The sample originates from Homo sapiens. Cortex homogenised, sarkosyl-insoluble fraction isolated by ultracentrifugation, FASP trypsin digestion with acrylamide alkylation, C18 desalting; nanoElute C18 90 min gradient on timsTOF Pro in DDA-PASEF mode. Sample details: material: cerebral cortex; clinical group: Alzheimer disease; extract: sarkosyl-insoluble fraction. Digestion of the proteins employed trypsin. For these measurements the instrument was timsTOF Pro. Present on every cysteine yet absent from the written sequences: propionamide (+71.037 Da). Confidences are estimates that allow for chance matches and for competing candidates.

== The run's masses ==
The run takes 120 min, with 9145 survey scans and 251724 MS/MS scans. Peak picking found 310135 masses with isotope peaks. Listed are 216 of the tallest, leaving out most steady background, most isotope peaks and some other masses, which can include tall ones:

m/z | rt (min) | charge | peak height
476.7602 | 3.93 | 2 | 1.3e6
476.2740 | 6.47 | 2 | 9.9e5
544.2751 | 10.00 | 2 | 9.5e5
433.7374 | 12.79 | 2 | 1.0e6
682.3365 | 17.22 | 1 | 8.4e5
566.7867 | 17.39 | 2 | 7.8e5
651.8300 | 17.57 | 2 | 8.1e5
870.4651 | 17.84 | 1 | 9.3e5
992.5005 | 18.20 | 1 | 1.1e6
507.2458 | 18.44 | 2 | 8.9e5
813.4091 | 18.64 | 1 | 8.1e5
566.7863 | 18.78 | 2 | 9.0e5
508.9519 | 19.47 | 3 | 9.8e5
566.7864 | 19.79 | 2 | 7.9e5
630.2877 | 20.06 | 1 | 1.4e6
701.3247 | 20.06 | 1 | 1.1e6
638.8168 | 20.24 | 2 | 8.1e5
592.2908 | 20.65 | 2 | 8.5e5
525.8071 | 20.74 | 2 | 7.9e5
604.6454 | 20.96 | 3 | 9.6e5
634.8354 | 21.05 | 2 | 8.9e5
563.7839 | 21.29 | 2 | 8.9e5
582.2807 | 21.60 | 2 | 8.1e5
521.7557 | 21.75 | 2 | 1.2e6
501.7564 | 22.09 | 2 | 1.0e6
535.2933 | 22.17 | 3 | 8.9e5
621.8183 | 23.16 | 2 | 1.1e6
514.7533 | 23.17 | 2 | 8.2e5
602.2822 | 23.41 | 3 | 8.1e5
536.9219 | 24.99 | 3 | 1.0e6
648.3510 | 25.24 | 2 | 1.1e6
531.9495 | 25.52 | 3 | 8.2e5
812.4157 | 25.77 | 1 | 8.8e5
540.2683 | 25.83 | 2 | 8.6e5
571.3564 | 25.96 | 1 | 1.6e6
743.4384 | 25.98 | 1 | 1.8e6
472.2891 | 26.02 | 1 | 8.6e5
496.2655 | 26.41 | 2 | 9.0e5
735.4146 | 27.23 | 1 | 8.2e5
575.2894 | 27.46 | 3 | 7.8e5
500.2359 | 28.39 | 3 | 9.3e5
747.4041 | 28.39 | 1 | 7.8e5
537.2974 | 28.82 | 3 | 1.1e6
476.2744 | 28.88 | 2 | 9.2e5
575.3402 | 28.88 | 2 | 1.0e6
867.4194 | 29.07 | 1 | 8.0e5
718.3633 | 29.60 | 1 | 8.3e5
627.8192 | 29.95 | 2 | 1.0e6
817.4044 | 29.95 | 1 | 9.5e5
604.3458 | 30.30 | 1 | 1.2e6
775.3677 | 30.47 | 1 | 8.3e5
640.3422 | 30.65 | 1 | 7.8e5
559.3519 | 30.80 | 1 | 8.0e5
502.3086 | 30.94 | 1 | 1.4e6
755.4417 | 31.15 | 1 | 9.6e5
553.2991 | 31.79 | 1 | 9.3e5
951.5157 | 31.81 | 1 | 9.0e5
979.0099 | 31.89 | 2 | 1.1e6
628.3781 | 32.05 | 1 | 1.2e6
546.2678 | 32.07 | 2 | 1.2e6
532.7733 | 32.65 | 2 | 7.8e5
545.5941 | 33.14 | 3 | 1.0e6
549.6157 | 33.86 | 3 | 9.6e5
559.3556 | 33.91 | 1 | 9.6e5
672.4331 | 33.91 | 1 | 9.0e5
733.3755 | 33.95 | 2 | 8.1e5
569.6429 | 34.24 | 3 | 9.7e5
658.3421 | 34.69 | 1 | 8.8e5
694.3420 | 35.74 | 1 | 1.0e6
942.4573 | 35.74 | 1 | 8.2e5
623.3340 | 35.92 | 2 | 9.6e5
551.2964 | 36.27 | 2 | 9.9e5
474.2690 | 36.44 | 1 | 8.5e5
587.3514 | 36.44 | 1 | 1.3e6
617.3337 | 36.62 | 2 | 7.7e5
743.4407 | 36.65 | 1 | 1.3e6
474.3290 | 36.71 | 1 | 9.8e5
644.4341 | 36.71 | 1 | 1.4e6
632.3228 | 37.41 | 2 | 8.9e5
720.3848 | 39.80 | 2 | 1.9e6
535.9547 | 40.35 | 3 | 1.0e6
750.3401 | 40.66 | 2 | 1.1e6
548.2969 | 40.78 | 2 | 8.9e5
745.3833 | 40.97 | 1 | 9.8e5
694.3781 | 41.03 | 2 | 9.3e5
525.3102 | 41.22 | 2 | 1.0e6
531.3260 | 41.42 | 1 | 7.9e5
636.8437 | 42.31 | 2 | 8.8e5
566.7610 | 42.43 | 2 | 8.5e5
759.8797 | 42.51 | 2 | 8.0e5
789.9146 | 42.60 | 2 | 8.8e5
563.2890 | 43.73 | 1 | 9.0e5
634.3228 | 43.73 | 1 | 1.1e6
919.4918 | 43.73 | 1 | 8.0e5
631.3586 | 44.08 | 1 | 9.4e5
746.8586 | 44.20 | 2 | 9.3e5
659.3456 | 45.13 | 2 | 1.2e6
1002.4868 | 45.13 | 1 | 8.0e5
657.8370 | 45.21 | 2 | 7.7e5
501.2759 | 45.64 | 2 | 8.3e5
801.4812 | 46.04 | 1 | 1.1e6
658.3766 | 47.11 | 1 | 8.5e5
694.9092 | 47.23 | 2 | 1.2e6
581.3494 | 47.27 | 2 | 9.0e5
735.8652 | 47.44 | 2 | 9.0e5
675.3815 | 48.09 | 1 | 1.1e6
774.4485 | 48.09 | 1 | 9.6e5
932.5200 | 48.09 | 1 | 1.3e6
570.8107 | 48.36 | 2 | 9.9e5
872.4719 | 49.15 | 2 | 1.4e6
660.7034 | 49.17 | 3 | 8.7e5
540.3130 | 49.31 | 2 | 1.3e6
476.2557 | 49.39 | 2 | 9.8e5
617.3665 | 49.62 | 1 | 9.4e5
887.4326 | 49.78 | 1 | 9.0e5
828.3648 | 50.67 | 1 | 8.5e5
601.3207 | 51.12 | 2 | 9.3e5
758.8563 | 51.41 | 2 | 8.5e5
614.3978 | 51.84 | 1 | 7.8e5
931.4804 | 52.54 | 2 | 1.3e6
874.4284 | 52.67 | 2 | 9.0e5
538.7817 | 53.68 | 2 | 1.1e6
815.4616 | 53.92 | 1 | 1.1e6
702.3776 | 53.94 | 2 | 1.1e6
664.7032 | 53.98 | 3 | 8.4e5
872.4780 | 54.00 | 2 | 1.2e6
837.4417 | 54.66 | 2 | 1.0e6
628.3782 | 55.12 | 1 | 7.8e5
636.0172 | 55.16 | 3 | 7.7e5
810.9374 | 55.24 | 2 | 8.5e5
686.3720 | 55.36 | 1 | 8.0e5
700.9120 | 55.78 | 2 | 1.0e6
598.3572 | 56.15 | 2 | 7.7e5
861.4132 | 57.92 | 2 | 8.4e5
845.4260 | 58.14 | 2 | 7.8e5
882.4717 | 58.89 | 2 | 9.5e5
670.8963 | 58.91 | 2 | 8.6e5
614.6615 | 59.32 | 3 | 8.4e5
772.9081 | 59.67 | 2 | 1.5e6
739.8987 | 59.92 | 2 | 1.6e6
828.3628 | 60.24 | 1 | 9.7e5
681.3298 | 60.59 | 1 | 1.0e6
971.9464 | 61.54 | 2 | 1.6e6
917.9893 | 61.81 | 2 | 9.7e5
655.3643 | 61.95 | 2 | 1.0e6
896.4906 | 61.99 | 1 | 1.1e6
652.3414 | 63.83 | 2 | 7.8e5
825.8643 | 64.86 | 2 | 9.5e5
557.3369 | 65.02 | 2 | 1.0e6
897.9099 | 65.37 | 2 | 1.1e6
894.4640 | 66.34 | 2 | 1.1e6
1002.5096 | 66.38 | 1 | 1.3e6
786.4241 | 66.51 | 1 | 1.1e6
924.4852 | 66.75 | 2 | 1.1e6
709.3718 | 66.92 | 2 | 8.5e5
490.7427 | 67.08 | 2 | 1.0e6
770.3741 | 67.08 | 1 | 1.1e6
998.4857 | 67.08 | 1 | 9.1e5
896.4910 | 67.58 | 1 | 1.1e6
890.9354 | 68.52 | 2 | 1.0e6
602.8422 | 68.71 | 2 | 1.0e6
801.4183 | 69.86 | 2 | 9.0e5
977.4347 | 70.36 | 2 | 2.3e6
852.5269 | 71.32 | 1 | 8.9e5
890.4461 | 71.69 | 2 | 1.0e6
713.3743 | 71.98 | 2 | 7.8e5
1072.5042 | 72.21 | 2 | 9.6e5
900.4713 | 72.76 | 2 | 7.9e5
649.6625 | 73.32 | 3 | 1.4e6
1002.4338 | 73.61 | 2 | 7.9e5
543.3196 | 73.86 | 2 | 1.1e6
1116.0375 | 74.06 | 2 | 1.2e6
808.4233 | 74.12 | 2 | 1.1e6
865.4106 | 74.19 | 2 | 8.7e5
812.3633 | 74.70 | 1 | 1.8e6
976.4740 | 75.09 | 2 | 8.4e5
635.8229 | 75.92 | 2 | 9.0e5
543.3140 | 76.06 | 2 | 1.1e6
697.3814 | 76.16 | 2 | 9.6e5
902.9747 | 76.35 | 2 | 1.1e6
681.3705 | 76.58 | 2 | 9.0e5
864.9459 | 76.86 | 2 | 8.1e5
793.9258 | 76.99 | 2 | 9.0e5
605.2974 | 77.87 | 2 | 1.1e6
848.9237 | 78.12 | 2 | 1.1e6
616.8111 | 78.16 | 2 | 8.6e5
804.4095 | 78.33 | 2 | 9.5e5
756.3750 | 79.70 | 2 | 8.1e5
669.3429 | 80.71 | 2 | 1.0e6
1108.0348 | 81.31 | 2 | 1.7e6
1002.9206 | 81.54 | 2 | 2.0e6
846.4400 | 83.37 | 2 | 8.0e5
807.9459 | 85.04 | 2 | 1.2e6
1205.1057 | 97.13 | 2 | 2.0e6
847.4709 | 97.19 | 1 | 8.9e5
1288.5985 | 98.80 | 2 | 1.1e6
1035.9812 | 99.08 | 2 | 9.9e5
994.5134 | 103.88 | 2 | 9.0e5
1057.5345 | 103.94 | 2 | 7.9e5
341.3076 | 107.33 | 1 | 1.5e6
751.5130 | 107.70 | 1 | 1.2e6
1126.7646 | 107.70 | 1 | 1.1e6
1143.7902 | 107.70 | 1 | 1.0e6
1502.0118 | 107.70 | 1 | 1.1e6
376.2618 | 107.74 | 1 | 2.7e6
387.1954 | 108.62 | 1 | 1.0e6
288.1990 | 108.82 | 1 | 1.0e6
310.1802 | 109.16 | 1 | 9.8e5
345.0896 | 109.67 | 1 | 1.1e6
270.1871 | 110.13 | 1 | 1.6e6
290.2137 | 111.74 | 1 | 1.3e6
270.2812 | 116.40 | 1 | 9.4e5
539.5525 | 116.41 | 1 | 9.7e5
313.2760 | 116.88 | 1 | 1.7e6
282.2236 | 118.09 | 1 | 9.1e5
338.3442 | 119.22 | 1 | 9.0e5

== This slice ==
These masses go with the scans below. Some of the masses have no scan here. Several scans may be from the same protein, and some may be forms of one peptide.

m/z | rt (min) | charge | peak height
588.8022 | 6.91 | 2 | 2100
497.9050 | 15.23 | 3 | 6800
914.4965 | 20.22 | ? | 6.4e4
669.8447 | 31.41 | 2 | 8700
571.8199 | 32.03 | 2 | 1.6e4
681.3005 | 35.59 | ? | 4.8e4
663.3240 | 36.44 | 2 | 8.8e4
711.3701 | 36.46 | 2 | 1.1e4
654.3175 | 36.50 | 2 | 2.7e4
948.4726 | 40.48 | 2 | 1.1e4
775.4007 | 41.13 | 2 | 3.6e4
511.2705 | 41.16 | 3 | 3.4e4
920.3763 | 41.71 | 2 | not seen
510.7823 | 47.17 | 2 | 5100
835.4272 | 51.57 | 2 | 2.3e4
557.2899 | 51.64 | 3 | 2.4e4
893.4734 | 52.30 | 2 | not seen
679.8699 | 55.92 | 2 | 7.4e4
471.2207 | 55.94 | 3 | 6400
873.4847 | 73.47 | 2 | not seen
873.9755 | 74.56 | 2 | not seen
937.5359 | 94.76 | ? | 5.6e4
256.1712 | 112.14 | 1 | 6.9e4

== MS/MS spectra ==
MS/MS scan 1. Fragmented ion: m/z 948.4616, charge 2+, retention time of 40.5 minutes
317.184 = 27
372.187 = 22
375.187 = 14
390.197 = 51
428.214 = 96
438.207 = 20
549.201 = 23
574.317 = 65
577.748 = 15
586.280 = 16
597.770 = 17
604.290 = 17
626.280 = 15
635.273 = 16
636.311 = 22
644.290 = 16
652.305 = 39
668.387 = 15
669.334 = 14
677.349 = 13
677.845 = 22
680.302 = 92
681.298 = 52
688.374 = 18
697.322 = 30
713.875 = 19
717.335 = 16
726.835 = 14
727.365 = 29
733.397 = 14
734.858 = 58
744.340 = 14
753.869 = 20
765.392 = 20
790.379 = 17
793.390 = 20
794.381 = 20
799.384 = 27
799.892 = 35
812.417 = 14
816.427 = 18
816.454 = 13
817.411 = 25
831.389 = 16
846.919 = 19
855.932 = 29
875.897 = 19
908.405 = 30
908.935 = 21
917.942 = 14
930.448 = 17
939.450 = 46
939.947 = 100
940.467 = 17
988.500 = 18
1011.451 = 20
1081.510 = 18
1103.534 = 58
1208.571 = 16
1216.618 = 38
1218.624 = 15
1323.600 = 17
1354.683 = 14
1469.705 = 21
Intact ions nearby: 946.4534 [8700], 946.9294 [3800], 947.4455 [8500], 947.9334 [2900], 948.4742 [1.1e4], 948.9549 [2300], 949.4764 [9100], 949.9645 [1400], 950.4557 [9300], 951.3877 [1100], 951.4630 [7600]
Peak annotations: 390.197 y3 +QDK; 574.317 y5 +AL; 688.374 y6 +N; 816.427 y7 +Q; 988.500 y9 +TA; 1103.534 y10 +D; 1216.618 y11 +L; 677.349 y12^2+ +H; 734.858 y13^2+ +N[+0.9840]; 428.214 b4; 680.302 b6 +N[+0.9840]H; 793.390 b7 +L; 908.405 b8 +D; 1208.571 b11 +TAQ; 697.322 b13^2+ +NA; 753.869 b14^2+ +L; 372.187 y3-H2O; 799.384 y7-NH3; 790.379 y14-NH3^2+; 846.919 y15-NH3^2+; 652.305 a6; 765.392 a7; 939.450 precursor-H2O^2+; 939.947 precursor-NH3^2+
Rank 1: ADLQN[+0.9840]HLDTAQNALQDK
Confidence in the match: 0.90
Protein: Early endosome antigen 1 (EEA1, Q15075)

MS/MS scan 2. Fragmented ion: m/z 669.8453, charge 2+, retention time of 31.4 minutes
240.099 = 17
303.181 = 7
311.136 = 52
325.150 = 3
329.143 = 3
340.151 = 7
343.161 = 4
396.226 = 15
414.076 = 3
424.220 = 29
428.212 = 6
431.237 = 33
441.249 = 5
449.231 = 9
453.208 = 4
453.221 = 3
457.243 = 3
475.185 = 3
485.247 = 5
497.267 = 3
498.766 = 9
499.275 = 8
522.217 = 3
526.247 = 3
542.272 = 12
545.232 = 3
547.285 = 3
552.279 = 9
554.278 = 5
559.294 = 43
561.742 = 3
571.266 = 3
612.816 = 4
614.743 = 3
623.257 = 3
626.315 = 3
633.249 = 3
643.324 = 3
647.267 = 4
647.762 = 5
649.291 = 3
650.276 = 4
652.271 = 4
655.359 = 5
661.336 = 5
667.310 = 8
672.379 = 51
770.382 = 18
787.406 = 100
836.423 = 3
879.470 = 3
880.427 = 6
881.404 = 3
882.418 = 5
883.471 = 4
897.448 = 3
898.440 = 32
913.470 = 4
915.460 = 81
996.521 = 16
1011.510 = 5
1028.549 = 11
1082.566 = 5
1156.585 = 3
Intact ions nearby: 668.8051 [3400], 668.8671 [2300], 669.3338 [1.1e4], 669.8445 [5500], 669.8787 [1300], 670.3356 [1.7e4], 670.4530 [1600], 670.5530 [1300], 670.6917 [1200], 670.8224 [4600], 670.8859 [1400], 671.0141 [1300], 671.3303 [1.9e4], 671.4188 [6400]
Peak annotations: 303.181 y2 +QR; 431.237 y3 +Q; 559.294 y4 +Q; 672.379 y5 +L; 787.406 y6 +D; 915.460 y7 +Q; 1028.549 y8 +L; 240.099 b2 +[-18.0106]-EQ; 311.136 b3 +A; 424.220 b4 +L; 552.279 b5 +Q; 667.310 b6 +D; 542.272 y4-NH3; 655.359 y5-NH3; 770.382 y6-NH3; 897.448 y7-H2O; 898.440 y7-NH3; 449.231 y7-H2O^2+; 1011.510 y8-NH3; 1082.566 y9-NH3; 649.291 b6-H2O; 650.276 b6-NH3; 396.226 a4; 661.336 precursor-NH3^2+; 428.212 internal-ALQD; 441.249 internal-QALQ
Rank 1: [-18.0106]-EQALQDLQQQR
Confidence in the match: 0.75
Alternatives: something else 0.25
Protein: Early endosome antigen 1 (EEA1, Q15075), if the peptide is right

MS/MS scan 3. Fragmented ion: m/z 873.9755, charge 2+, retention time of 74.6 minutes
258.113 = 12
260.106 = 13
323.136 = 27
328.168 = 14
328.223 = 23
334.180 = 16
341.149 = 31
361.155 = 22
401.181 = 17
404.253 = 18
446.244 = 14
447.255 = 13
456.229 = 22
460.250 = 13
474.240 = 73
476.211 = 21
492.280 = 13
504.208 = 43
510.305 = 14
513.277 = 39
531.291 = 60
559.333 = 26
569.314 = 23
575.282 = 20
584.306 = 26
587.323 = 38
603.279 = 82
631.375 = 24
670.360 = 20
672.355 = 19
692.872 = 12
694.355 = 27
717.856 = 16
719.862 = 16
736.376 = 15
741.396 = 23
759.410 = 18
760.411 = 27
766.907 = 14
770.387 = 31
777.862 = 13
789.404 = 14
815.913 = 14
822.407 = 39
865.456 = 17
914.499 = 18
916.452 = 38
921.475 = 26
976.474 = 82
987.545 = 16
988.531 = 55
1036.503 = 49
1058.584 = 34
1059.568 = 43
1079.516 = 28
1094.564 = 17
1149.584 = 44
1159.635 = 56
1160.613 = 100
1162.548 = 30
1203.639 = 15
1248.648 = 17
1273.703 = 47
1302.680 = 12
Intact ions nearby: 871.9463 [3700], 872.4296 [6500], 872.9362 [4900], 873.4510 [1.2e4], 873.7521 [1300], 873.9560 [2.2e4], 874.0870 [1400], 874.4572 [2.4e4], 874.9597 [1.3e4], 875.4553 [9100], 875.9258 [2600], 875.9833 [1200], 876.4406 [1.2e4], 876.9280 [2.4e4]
Peak annotations: 404.253 y4; 631.375 y6 +NL; 760.411 y7 +E; 988.531 y9 +LN[+0.9840]; 1059.568 y10 +A; 1160.613 y11 +T; 1273.703 y12 +I; 766.907 y14^2+ +MQ; 474.240 b4; 587.323 b5 +I; 759.410 b7 +TA; 692.872 y13-NH3^2+; 328.168 b3-H2O; 456.229 b4-H2O; 569.314 b5-H2O; 670.360 b6-H2O; 741.396 b7-H2O; 446.244 a4; 865.456 precursor-NH3^2+; 361.155 internal-TMQ
Rank 1: LTMQITALN[+0.9840]ENLGTVK
Confidence in the match: 0.95
Protein: Early endosome antigen 1 (EEA1, Q15075)

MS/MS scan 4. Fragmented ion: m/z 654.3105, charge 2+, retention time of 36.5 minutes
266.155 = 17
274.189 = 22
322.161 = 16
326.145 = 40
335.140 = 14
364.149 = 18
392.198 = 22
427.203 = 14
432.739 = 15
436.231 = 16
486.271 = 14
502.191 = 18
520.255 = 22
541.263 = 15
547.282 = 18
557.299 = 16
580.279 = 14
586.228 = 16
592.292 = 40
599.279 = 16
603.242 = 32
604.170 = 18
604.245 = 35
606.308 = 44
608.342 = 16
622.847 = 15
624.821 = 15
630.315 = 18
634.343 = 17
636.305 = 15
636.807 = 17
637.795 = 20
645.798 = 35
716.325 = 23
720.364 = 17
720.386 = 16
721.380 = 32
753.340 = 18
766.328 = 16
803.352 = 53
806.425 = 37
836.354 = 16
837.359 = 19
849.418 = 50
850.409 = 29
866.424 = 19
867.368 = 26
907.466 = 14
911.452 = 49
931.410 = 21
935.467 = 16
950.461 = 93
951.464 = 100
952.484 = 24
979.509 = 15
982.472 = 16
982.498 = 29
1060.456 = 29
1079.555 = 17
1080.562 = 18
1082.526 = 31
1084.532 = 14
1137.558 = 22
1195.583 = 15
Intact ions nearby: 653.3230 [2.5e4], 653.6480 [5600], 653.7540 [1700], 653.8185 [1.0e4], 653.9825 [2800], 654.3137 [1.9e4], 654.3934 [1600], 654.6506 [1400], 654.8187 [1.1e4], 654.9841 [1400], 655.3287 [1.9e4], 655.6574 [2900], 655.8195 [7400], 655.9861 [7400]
Peak annotations: 592.292 y5; 806.425 y7 +TL; 935.467 y8 +E; 1082.526 y9 +F; 502.191 b4; 603.242 b5 +T; 716.325 b6 +L; 803.352 b7 +S; 931.410 b8 +Q; 1060.456 b9 +E; 645.798 precursor-NH3^2+
Rank 1: QD[-18.0106]FETLSQETK
Confidence in the match: 0.85
Alternatives: something else 0.15
Protein: Early endosome antigen 1 (EEA1, Q15075)

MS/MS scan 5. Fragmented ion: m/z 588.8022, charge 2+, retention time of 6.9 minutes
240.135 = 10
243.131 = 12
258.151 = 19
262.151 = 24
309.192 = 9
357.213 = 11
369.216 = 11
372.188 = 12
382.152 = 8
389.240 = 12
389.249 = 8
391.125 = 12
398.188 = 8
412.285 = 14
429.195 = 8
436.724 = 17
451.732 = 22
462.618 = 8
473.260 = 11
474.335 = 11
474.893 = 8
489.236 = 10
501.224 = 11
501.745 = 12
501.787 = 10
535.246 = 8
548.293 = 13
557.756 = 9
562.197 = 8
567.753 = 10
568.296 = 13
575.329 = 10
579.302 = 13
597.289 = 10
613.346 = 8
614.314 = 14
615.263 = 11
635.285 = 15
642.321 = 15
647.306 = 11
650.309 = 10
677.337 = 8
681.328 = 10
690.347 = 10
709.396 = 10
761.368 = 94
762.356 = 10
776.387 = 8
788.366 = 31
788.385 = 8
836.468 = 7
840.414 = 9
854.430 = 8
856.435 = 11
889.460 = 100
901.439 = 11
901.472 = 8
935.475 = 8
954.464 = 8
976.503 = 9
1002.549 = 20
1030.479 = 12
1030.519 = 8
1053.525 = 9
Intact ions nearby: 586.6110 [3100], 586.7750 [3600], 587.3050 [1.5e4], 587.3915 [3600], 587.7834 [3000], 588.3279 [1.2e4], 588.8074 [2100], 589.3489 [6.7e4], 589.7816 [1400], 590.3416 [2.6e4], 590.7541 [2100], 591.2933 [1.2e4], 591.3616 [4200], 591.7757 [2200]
Peak annotations: 389.240 y3 +IEK; 761.368 y7; 889.460 y8 +K; 1002.549 y9 +L; 501.787 y9^2+; 473.260 b4; 788.366 b7 +EGE; 901.439 b8 +I; 1030.479 b9 +E; 372.188 y7-H2O^2+; 436.724 y8-NH3^2+; 429.195 internal-EGEI
Rank 1: CLKGEGEIEK
Confidence in the match: 0.99
Protein: Early endosome antigen 1 (EEA1, Q15075)

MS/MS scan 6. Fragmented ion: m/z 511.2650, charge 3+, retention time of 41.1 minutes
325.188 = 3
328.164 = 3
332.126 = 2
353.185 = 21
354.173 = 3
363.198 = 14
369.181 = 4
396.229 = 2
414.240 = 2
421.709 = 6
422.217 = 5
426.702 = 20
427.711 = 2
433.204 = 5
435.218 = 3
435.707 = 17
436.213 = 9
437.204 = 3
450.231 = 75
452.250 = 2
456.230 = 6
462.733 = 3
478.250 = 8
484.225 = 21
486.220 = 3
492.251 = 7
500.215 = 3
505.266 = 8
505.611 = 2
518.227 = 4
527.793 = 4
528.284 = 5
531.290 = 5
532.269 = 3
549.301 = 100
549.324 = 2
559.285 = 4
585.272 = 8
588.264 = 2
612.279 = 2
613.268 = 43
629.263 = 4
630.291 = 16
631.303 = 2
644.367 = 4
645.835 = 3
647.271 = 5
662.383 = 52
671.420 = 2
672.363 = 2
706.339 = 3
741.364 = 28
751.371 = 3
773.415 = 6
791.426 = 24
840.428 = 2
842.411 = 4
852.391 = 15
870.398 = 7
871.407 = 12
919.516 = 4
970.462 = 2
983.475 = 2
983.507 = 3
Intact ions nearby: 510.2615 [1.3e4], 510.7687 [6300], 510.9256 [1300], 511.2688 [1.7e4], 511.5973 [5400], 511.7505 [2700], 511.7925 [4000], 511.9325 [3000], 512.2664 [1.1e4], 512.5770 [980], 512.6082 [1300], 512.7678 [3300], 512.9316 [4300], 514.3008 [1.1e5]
Peak annotations: 363.198 y3 +STR; 450.231 y4 +S; 549.301 y5 +V; 662.383 y6 +I; 791.426 y7 +E; 919.516 y8 +K; 613.268 b5; 741.364 b6 +K; 870.398 b7 +E; 435.707 b7^2+; 983.475 b8 +I; 492.251 b8^2+; 433.204 y4-NH3; 531.290 y5-H2O; 532.269 y5-NH3; 644.367 y6-H2O; 773.415 y7-H2O; 353.185 b3-H2O; 354.173 b3-NH3; 484.225 b4-H2O; 852.391 b7-H2O; 426.702 b7-H2O^2+; 585.272 a5; 842.411 a7; 505.266 precursor-H2O^3+; 500.215 internal-EME[-18.0106]K
Rank 1: QLEME[-18.0106]KEIVSSTR
Confidence in the match: 0.55
Alternatives: QLE[-18.0106]MEKEIVSSTR 0.30; something else 0.15
Localization is not certain.
Protein: Early endosome antigen 1 (EEA1, Q15075)

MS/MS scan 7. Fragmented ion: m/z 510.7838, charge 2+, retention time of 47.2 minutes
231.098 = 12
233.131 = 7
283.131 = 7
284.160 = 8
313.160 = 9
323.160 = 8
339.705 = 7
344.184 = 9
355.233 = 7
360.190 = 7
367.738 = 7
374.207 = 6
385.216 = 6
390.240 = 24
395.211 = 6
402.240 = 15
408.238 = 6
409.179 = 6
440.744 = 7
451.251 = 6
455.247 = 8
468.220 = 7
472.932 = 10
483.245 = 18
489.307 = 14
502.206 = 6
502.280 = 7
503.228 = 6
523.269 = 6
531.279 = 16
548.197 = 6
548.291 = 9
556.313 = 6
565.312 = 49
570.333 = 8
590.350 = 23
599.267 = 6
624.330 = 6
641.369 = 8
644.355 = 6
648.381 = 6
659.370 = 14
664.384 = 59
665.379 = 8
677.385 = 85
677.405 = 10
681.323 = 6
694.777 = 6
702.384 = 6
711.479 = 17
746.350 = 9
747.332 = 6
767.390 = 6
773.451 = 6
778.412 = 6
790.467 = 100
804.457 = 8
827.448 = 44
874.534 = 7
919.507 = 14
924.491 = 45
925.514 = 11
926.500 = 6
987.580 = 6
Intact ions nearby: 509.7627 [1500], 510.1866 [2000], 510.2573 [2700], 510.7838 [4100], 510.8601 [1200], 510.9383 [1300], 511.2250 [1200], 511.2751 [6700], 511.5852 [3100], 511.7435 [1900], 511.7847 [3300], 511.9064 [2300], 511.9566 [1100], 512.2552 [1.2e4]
Peak annotations: 390.240 y3 +KDK; 489.307 y4 +V; 590.350 y5 +T; 677.385 y6 +S; 790.467 y7 +L; 919.507 y8 +E; 231.098 b2 +TE; 344.184 b3 +L; 659.370 y6-H2O; 773.451 y7-NH3; 451.251 y8-H2O^2+
Rank 1: TELSTVKDK
Confidence in the match: 0.99
Protein: Early endosome antigen 1 (EEA1, Q15075)

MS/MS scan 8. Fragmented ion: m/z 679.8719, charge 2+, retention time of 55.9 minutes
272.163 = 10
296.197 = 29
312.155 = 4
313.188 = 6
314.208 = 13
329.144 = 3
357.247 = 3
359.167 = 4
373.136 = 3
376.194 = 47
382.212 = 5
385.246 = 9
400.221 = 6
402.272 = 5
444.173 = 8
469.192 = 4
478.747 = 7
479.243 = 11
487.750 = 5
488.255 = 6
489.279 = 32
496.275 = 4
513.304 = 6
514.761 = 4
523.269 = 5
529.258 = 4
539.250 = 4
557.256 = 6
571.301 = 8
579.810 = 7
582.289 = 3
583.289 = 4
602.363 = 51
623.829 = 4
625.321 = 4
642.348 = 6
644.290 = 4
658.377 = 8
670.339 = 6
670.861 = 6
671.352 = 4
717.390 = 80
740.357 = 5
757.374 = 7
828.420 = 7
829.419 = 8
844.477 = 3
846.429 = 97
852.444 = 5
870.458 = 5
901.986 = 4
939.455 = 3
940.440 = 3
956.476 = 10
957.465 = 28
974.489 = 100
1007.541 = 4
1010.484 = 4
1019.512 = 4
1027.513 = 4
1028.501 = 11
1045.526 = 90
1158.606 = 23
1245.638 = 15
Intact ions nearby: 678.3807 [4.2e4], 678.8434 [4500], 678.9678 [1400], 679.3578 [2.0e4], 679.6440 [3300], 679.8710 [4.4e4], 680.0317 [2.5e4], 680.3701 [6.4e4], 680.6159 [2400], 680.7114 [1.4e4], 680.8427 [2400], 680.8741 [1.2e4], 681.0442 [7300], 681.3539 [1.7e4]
Peak annotations: 376.194 y3 +SNR; 489.279 y4 +I; 602.363 y5 +L; 717.390 y6 +D; 846.429 y7 +E; 974.489 y8 +Q; 487.750 y8^2+; 1045.526 y9 +A; 523.269 y9^2+; 1158.606 y10 +L; 579.810 y10^2+; 1245.638 y11 +S; 314.208 b3 +LSL; 385.246 b4 +A; 513.304 b5 +Q; 642.348 b6 +E; 757.374 b7 +D; 870.458 b8 +L; 359.167 y3-NH3; 828.420 y7-H2O; 956.476 y8-H2O; 957.465 y8-NH3; 478.747 y8-H2O^2+; 1027.513 y9-H2O; 1028.501 y9-NH3; 571.301 y10-NH3^2+; 296.197 b3-H2O; 496.275 b5-NH3; 625.321 b6-NH3; 852.444 b8-H2O; 670.861 precursor-H2O^2+; 671.352 precursor-NH3^2+; 272.163 internal-SLA; 313.188 internal-LAQ; 329.144 internal-AQE; 373.136 internal-QED; 400.221 internal-SLAQ; 444.173 internal-AQED; 488.255 y8^2+ iso1
Rank 1: LSLAQEDLISNR
Confidence in the match: 0.99
Protein: Early endosome antigen 1 (EEA1, Q15075)

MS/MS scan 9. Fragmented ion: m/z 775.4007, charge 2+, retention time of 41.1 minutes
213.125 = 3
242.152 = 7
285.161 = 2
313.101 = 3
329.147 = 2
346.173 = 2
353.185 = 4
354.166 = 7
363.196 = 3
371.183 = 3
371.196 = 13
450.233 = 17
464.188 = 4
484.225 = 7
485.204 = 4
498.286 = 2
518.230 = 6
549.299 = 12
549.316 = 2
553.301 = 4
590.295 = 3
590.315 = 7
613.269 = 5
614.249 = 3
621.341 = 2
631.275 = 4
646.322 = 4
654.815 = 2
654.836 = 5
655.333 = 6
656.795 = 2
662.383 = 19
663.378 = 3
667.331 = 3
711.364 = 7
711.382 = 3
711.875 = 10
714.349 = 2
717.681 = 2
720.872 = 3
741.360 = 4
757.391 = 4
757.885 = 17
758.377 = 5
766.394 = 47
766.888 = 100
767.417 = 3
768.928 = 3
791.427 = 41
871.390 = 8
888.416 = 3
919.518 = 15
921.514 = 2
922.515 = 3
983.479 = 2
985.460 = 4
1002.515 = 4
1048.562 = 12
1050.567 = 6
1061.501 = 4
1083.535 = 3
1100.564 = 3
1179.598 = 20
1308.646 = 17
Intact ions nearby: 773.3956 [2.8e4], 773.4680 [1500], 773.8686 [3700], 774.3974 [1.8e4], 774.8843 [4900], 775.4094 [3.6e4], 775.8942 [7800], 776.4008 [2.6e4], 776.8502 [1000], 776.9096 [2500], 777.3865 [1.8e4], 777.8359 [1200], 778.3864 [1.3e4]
Peak annotations: 363.196 y3 +STR; 450.233 y4 +S; 549.299 y5 +V; 662.383 y6 +I; 791.427 y7 +E; 919.518 y8 +K; 1048.562 y9 +E; 1179.598 y10 +M; 590.315 y10^2+; 1308.646 y11 +E; 654.836 y11^2+; 711.364 y12^2+ +L; 242.152 b2 +QL; 371.196 b3 +E; 631.275 b5 +ME; 888.416 b7 +KE; 1100.564 b9 +IV; 346.173 y3-NH3; 646.322 y11-NH3^2+; 353.185 b3-H2O; 354.166 b3-NH3; 484.225 b4-H2O; 485.204 b4-NH3; 613.269 b5-H2O; 614.249 b5-NH3; 741.360 b6-H2O; 371.183 b6-H2O^2+; 871.390 b7-NH3; 983.479 b8-H2O; 1083.535 b9-NH3; 766.394 precursor-H2O^2+; 766.888 precursor-NH3^2+; 518.230 internal-EMEK; 655.333 y11^2+ iso1
Rank 1: QLEMEKEIVSSTR
Confidence in the match: 0.99
Protein: Early endosome antigen 1 (EEA1, Q15075)

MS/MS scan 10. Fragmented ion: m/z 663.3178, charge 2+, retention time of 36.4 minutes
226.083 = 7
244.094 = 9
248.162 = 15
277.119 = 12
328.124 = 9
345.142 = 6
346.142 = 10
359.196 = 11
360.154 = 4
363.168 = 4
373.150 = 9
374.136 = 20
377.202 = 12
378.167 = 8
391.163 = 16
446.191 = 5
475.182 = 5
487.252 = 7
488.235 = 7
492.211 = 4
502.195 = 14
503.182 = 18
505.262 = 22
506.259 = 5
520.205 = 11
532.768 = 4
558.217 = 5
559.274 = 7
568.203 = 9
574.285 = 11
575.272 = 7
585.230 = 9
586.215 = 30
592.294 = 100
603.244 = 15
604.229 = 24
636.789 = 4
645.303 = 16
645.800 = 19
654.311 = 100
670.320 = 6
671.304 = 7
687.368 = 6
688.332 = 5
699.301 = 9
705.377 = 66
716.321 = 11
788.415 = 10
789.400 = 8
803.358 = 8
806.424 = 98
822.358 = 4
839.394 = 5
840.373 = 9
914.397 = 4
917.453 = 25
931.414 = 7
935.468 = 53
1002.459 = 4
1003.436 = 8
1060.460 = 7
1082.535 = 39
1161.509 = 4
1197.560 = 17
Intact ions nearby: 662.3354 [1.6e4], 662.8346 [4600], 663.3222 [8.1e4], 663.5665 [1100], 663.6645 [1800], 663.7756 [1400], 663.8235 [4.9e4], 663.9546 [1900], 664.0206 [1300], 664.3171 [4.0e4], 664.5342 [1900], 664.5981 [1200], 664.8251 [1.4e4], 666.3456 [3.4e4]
Compared with scan 4, this peptide measures about 18.01 Da heavier. Shared peaks include that scan's y5, y7, y8 and y9. Moved by the same mass: scan 4's b4 to 520.205.
Peak annotations: 248.162 y2 +TK; 377.202 y3 +E; 505.262 y4 +Q; 592.294 y5 +S; 705.377 y6 +L; 806.424 y7 +T; 935.468 y8 +E; 1082.535 y9 +F; 1197.560 y10 +D; 244.094 b2 +QD; 391.163 b3 +F; 520.205 b4 +E; 359.196 y3-H2O; 487.252 y4-H2O; 488.235 y4-NH3; 574.285 y5-H2O; 575.272 y5-NH3; 687.368 y6-H2O; 788.415 y7-H2O; 789.400 y7-NH3; 917.453 y8-H2O; 532.768 y9-H2O^2+; 226.083 b2-H2O; 373.150 b3-H2O; 374.136 b3-NH3; 502.195 b4-H2O; 503.182 b4-NH3; 603.244 b5-H2O; 604.229 b5-NH3; 716.321 b6-H2O; 803.358 b7-H2O; 931.414 b8-H2O; 1060.460 b9-H2O; 1161.509 b10-H2O; 363.168 a3; 492.211 a4; 654.311 precursor-H2O^2+; 277.119 internal-FE; 345.142 internal-SQE; 360.154 internal-FET-H2O; 378.167 internal-FET; 446.191 internal-SQET
Rank 1: QDFETLSQETK
Confidence in the match: 0.99
Protein: Early endosome antigen 1 (EEA1, Q15075)

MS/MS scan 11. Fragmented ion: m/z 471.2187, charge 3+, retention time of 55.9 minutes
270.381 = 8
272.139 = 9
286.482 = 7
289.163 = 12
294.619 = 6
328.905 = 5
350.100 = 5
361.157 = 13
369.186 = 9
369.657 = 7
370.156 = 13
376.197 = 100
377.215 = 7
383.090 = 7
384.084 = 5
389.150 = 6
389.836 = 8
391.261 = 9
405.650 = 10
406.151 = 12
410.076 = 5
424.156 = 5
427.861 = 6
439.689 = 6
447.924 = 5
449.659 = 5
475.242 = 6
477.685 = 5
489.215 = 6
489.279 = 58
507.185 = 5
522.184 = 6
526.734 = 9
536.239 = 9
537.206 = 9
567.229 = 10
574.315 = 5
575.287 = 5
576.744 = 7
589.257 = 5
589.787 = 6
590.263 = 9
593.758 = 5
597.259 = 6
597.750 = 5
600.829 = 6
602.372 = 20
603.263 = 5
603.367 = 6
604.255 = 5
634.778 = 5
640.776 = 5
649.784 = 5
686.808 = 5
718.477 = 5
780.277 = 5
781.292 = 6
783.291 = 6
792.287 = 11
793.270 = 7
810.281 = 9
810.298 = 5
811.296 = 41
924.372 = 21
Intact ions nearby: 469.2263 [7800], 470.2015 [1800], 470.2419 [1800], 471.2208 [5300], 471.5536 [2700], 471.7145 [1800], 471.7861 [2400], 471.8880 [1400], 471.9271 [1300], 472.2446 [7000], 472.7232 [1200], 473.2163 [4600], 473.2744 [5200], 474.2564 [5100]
Peak annotations: 289.163 y2 +NR; 376.197 y3 +S; 489.279 y4 +I; 602.372 y5 +L; 649.784 y11^2+; 810.281 b7; 272.139 y2-NH3; 597.259 y10-H2O^2+; 597.750 y10-NH3^2+; 640.776 y11-H2O^2+; 792.287 b7-H2O; 793.270 b7-NH3
Rank 1: LSLAQEDLISNR with an iron(III) ion in place of three protons (+52.911 Da); the site is not settled
Confidence in the match: 0.40
Alternatives: something else 0.60
Protein: Early endosome antigen 1 (EEA1, Q15075), if the peptide is right

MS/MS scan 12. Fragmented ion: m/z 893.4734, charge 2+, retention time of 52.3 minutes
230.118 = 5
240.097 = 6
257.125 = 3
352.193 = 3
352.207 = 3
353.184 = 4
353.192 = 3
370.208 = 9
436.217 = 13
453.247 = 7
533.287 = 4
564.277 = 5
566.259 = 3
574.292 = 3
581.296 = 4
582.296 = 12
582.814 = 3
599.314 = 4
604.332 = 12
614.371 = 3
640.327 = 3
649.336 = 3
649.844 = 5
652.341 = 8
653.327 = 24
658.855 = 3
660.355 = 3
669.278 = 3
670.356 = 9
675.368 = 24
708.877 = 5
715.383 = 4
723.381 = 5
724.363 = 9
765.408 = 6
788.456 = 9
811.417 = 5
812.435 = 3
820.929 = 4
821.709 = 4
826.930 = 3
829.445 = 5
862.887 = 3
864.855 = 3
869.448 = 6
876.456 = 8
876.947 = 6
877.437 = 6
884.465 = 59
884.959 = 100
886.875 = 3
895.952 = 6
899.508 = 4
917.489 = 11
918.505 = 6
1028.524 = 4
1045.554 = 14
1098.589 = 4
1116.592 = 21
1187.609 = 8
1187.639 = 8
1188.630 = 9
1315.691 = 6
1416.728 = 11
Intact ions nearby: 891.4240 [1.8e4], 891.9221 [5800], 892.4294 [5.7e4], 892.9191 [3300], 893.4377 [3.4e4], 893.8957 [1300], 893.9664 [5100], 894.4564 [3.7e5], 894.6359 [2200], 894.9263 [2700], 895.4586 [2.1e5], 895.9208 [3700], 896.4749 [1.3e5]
Peak annotations: 533.287 y4; 604.332 y5 +A; 675.368 y6 +A; 788.456 y7 +L; 917.489 y8 +E; 1045.554 y9 +Q; 1116.592 y10 +A; 1187.639 y11 +A; 1315.691 y12 +Q; 1416.728 y13 +T; 708.877 y13^2+; 765.408 y14^2+ +L; 829.445 y15^2+ +Q; 257.125 b2 +QQ; 370.208 b3 +L; 599.314 b5 +TQ; 670.356 b6 +A; 869.448 b8 +AQ; 1028.524 y9-NH3; 1098.589 y10-H2O; 649.336 y12-H2O^2+; 649.844 y12-NH3^2+; 820.929 y15-NH3^2+; 240.097 b2-NH3; 352.193 b3-H2O; 353.184 b3-NH3; 453.247 b4-H2O; 581.296 b5-H2O; 582.296 b5-NH3; 652.341 b6-H2O; 653.327 b6-NH3; 723.381 b7-H2O; 724.363 b7-NH3; 811.417 b15-H2O^2+; 884.465 precursor-H2O^2+; 884.959 precursor-NH3^2+
Rank 1: QQLTQAAQELAAEKEK
Confidence in the match: 0.99
Protein: Early endosome antigen 1 (EEA1, Q15075)

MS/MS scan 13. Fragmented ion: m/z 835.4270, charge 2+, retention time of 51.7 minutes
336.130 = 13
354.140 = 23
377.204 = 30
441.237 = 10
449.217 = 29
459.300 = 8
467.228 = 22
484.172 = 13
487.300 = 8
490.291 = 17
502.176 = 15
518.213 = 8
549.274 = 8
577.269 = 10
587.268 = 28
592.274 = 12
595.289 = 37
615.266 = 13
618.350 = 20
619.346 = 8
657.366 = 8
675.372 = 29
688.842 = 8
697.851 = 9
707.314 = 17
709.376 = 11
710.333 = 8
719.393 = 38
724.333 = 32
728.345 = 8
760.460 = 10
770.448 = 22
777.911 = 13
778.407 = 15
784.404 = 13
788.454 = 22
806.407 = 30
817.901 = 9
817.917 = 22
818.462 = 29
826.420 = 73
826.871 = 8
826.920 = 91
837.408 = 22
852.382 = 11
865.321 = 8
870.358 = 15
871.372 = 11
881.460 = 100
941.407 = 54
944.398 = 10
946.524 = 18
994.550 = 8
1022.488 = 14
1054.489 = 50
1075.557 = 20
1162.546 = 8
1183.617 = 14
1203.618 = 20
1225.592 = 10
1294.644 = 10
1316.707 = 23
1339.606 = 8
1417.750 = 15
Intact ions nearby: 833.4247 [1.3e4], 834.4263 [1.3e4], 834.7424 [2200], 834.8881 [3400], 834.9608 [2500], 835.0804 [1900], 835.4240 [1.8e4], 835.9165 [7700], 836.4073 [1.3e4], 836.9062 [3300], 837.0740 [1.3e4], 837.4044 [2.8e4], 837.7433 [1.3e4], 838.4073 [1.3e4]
Peak annotations: 377.204 y3 +TEK; 490.291 y4 +L; 618.350 y5 +Q; 719.393 y6 +T; 818.462 y7 +V; 946.524 y8 +Q; 1075.557 y9 +E; 1203.618 y10 +Q; 1316.707 y11 +L; 1417.750 y12 +T; 709.376 y12^2+; 777.911 y13^2+ +H; 354.140 b3 +N[+0.9840]HT; 467.228 b4 +L; 595.289 b5 +Q; 724.333 b6 +E; 852.382 b7 +Q; 697.851 b12^2+; 336.130 b3-H2O; 449.217 b4-H2O; 577.269 b5-H2O; 1162.546 b10-H2O; 688.842 b12-H2O^2+; 826.420 precursor-H2O^2+; 826.920 precursor-NH3^2+; 778.407 y13^2+ iso1
Rank 1: N[+0.9840]HTLQEQVTQLTEK
Confidence in the match: 0.99
Protein: Early endosome antigen 1 (EEA1, Q15075)

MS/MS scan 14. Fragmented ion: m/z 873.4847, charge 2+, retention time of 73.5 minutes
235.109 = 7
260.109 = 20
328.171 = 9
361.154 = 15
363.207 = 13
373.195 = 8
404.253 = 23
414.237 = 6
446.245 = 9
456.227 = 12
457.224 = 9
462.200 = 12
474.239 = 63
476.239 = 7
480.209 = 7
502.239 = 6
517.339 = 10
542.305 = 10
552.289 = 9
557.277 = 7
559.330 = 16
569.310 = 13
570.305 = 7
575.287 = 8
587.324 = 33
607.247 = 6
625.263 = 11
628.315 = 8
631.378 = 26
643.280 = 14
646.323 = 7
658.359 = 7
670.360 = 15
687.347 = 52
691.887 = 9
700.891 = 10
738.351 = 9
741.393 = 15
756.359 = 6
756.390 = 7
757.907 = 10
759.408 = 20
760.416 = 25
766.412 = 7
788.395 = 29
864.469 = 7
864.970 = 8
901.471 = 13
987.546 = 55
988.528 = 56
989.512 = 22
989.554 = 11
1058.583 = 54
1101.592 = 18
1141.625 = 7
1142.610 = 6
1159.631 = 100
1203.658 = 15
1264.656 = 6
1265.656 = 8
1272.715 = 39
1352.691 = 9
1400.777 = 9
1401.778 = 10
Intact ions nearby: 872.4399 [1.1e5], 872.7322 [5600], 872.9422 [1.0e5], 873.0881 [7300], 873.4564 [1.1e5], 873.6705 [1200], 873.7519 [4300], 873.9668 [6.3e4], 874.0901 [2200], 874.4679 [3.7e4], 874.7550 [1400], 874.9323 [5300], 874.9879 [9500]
Against scan 3, this peptide measures about 0.98 Da lighter. Recurring here: scan 3's b4, b5, b7, y4, y6 and y7. Shifted by that mass, divided by the ion's charge: that scan's y9 to 987.546, y10 to 1058.583, y11 to 1159.631, y12 to 1272.715, y14^2+ to 766.412.
Peak annotations: 404.253 y4; 517.339 y5 +L; 631.378 y6 +N; 760.416 y7 +E; 987.546 y9 +LN; 1058.583 y10 +A; 1159.631 y11 +T; 1272.715 y12 +I; 1400.777 y13 +Q; 700.891 y13^2+; 766.412 y14^2+ +M; 474.239 b4; 587.324 b5 +I; 759.408 b7 +TA; 1141.625 y11-H2O; 1142.610 y11-NH3; 691.887 y13-H2O^2+; 328.171 b3-H2O; 456.227 b4-H2O; 569.310 b5-H2O; 670.360 b6-H2O; 741.393 b7-H2O; 446.245 a4; 559.330 a5; 864.469 precursor-H2O^2+; 864.970 precursor-NH3^2+; 361.154 internal-TMQ; 414.237 internal-QITA; 1401.778 y13 iso1
Rank 1: LTMQITALNENLGTVK
Confidence in the match: 0.99
Protein: Early endosome antigen 1 (EEA1, Q15075)
Likely also present: YAASSYLSLTPEQWK [z=2] - 235.109 b2; 480.209 b5; 687.347 y5; 756.359 b7; 788.395 y6; 1101.592 y9; 1264.656 y10

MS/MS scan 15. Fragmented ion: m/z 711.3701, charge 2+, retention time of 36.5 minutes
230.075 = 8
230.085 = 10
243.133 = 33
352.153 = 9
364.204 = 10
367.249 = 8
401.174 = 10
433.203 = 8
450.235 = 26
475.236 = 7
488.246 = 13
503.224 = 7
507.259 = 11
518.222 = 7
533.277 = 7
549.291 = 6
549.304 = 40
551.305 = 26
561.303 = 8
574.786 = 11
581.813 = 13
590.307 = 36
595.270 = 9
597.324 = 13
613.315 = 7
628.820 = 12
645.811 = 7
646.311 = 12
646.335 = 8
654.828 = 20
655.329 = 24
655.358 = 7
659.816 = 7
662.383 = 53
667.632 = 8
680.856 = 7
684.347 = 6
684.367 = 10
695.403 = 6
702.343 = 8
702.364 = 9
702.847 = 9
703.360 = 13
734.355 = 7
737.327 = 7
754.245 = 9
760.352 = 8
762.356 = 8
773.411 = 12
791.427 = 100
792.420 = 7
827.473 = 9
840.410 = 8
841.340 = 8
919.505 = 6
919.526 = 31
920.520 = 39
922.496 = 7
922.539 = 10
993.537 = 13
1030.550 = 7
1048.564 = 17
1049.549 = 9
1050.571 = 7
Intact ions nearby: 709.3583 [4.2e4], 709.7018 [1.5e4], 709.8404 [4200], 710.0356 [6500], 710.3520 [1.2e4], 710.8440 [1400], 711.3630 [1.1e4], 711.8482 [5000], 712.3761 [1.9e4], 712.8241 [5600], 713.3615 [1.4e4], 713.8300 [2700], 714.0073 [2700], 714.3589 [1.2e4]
Relative to scan 9, the neutral mass is about 128.06 Da lighter. Shared peaks include that scan's y4, y5, y6, y7, y8, y9, y10^2+ and y11^2+. Shifted by that mass: scan 9's b3 to 243.133 (b2 here), b5 to 503.224 (b4 here), b7 to 760.352 (b6 here).
Peak annotations: 450.235 y4; 549.304 y5 +V; 662.383 y6 +I; 791.427 y7 +E; 919.526 y8 +K; 1048.564 y9 +E; 590.307 y10^2+ +M; 654.828 y11^2+ +E; 243.133 b2 +LE; 503.224 b4 +ME; 760.352 b6 +KE; 433.203 y4-NH3; 773.411 y7-H2O; 1030.550 y9-H2O; 645.811 y11-H2O^2+; 646.311 y11-NH3^2+; 702.364 precursor-H2O^2+; 702.847 precursor-NH3^2+; 655.329 y11^2+ iso1
Rank 1: LEMEKEIVSSTR
Confidence in the match: 0.99
Protein: Early endosome antigen 1 (EEA1, Q15075)

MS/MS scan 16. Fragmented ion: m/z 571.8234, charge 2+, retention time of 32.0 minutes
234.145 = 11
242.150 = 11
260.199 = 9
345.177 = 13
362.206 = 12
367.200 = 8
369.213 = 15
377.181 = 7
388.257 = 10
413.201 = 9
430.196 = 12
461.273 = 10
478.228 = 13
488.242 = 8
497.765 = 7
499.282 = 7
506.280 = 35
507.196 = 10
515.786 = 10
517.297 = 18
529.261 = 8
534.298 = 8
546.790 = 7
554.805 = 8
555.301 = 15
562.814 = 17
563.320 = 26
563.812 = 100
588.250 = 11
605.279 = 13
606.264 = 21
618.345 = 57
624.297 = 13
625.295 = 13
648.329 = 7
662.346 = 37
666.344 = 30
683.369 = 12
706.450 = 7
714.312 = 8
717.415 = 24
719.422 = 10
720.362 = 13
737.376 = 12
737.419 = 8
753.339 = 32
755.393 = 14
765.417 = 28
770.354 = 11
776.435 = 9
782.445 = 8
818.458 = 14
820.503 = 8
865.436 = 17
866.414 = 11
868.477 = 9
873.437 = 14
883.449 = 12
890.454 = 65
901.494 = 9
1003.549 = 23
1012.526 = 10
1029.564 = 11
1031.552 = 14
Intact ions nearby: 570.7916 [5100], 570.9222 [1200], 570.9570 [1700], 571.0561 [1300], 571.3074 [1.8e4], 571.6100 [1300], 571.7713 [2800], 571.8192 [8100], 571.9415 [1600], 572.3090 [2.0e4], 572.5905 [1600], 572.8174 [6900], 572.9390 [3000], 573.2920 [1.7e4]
Peak annotations: 388.257 y3 +LQK; 517.297 y4 +E; 618.345 y5 +T; 717.415 y6 +V; 818.458 y7 +T; 901.494 y8 +T[-18.0106]; 1029.564 y9 +Q; 242.150 b2 +IQ; 755.393 b7; 868.477 b8 +L; 1012.526 y9-NH3; 506.280 y9-H2O^2+; 737.376 b7-H2O; 562.814 precursor-H2O^2+
Rank 1: IQT[-18.0106]TVTELQK
Confidence in the match: 0.85
Alternatives: something else 0.15
Protein: Early endosome antigen 1 (EEA1, Q15075)

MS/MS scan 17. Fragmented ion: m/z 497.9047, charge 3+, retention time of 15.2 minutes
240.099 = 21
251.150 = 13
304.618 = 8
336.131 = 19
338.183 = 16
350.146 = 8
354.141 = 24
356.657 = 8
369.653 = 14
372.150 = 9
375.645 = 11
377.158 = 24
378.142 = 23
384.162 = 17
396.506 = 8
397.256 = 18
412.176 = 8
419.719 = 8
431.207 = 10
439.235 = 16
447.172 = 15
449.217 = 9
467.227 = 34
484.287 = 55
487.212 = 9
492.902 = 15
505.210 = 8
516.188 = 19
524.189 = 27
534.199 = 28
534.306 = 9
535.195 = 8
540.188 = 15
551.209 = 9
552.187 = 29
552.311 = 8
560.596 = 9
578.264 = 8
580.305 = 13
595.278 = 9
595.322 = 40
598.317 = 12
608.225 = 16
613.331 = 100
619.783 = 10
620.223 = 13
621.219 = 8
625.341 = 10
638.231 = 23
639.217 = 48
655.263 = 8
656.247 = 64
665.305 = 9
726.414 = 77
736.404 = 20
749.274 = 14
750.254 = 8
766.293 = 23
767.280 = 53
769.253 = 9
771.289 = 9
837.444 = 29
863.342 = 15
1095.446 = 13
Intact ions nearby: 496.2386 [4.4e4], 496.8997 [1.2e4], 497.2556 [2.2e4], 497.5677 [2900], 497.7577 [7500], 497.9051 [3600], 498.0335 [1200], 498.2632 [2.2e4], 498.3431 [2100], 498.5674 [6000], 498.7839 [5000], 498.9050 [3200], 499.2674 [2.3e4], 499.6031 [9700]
Peak annotations: 397.256 y3 +HLK; 484.287 y4 +S; 613.331 y5 +E; 726.414 y6 +L; 638.231 b5; 766.293 b6 +Q; 1095.446 b9 +LES; 595.322 y5-H2O; 837.444 y7-NH3; 240.099 b2-H2O; 377.158 b3-H2O; 378.142 b3-NH3; 552.187 b4-NH3; 620.223 b5-H2O; 749.274 b6-NH3; 251.150 internal-HL; 336.131 internal-ESH-H2O; 338.183 internal-SHL; 354.141 internal-ESH; 467.227 internal-LESH
Rank 1: QEHCS[-18.0106]QLESHLK
Confidence in the match: 0.85
Alternatives: something else 0.15
Protein: Early endosome antigen 1 (EEA1, Q15075)

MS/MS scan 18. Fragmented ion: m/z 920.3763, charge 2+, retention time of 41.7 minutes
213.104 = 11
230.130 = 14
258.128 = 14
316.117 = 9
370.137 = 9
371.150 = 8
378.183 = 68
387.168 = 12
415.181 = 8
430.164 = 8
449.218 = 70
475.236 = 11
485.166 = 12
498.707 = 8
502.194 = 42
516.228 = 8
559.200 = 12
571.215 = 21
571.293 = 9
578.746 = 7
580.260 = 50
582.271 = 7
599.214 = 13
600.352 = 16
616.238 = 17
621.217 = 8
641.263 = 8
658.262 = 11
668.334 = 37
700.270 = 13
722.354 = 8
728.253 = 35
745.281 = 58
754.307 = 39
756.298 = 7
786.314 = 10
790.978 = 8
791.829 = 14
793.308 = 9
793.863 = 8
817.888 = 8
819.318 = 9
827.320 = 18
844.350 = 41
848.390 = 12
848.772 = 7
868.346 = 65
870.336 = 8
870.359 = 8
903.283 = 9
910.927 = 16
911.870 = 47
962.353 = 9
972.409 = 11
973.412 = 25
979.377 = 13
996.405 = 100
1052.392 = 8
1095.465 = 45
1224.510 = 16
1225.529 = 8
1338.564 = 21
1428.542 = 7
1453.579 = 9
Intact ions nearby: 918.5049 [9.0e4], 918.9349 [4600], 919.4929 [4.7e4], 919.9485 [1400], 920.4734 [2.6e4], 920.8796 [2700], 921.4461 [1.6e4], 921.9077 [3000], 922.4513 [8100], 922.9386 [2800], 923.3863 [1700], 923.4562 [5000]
Peak annotations: 378.183 y3 +CGK; 449.218 y4 +A; 580.260 y5 +M; 754.307 y6 +C; 868.346 y7 +N; 996.405 y8 +Q; 498.707 y8^2+; 1095.465 y9 +V; 1224.510 y10 +E; 1338.564 y11 +N; 1453.579 y12 +D; 791.829 y13^2+ +E; 258.128 b2 +WA; 387.168 b3 +E; 502.194 b4 +D; 616.238 b5 +N; 745.281 b6 +E; 844.350 b7 +V; 972.409 b8 +Q; 979.377 y8-NH3; 599.214 b5-NH3; 728.253 b6-NH3; 827.320 b7-NH3; 230.130 a2; 911.870 precursor-NH3^2+; 316.117 internal-AED; 516.228 internal-VQNC
Rank 1: WAEDNEVQNCMACGK
Confidence in the match: 0.99
Protein: Early endosome antigen 1 (EEA1, Q15075)

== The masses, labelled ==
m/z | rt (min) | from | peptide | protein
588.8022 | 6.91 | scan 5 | CLKGEGEIEK | EEA1
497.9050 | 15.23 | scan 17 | QEHCS[-18.0106]QLESHLK | EEA1
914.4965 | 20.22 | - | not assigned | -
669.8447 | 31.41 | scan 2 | [-18.0106]-EQALQDLQQQR (uncertain) | EEA1, if the peptide is right
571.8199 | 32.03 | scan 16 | IQT[-18.0106]TVTELQK | EEA1
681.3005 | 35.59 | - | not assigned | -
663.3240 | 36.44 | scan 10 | QDFETLSQETK | EEA1
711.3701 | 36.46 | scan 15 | LEMEKEIVSSTR | EEA1
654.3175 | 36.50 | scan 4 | QD[-18.0106]FETLSQETK | EEA1
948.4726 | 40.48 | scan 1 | ADLQN[+0.9840]HLDTAQNALQDK | EEA1
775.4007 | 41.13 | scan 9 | QLEMEKEIVSSTR | EEA1
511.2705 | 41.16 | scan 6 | QLEME[-18.0106]KEIVSSTR (site uncertain) | EEA1
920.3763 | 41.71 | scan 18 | WAEDNEVQNCMACGK | EEA1
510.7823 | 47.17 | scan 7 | TELSTVKDK | EEA1
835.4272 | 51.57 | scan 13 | N[+0.9840]HTLQEQVTQLTEK | EEA1
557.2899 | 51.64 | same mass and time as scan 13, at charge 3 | N[+0.9840]HTLQEQVTQLTEK | EEA1
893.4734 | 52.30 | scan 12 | QQLTQAAQELAAEKEK | EEA1
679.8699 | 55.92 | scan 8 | LSLAQEDLISNR | EEA1
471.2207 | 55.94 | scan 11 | LSLAQEDLISNR, carrying an iron(III) ion in place of three protons (+52.911 Da) at an undetermined site (only a guess) | EEA1, if the peptide is right
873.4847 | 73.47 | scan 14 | LTMQITALNENLGTVK | EEA1
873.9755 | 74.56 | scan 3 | LTMQITALN[+0.9840]ENLGTVK | EEA1
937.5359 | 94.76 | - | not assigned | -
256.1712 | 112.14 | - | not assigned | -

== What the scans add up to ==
- Scans 1, 3, 4, 5, 6, 7, 8, 9, 10, 12, 13, 14, 15, 16, 17 and 18: 13 peptides of Early endosome antigen 1 (EEA1, Q15075). These scans cover residues 570-583, 663-679, 701-712, 773-785, 814-824, 834-843, 853-861, 998-1013, 1056-1067, 1239-1254, 1299-1308 and 1349-1363 of its 1411 residues. Scans 2 and 11 may belong here too.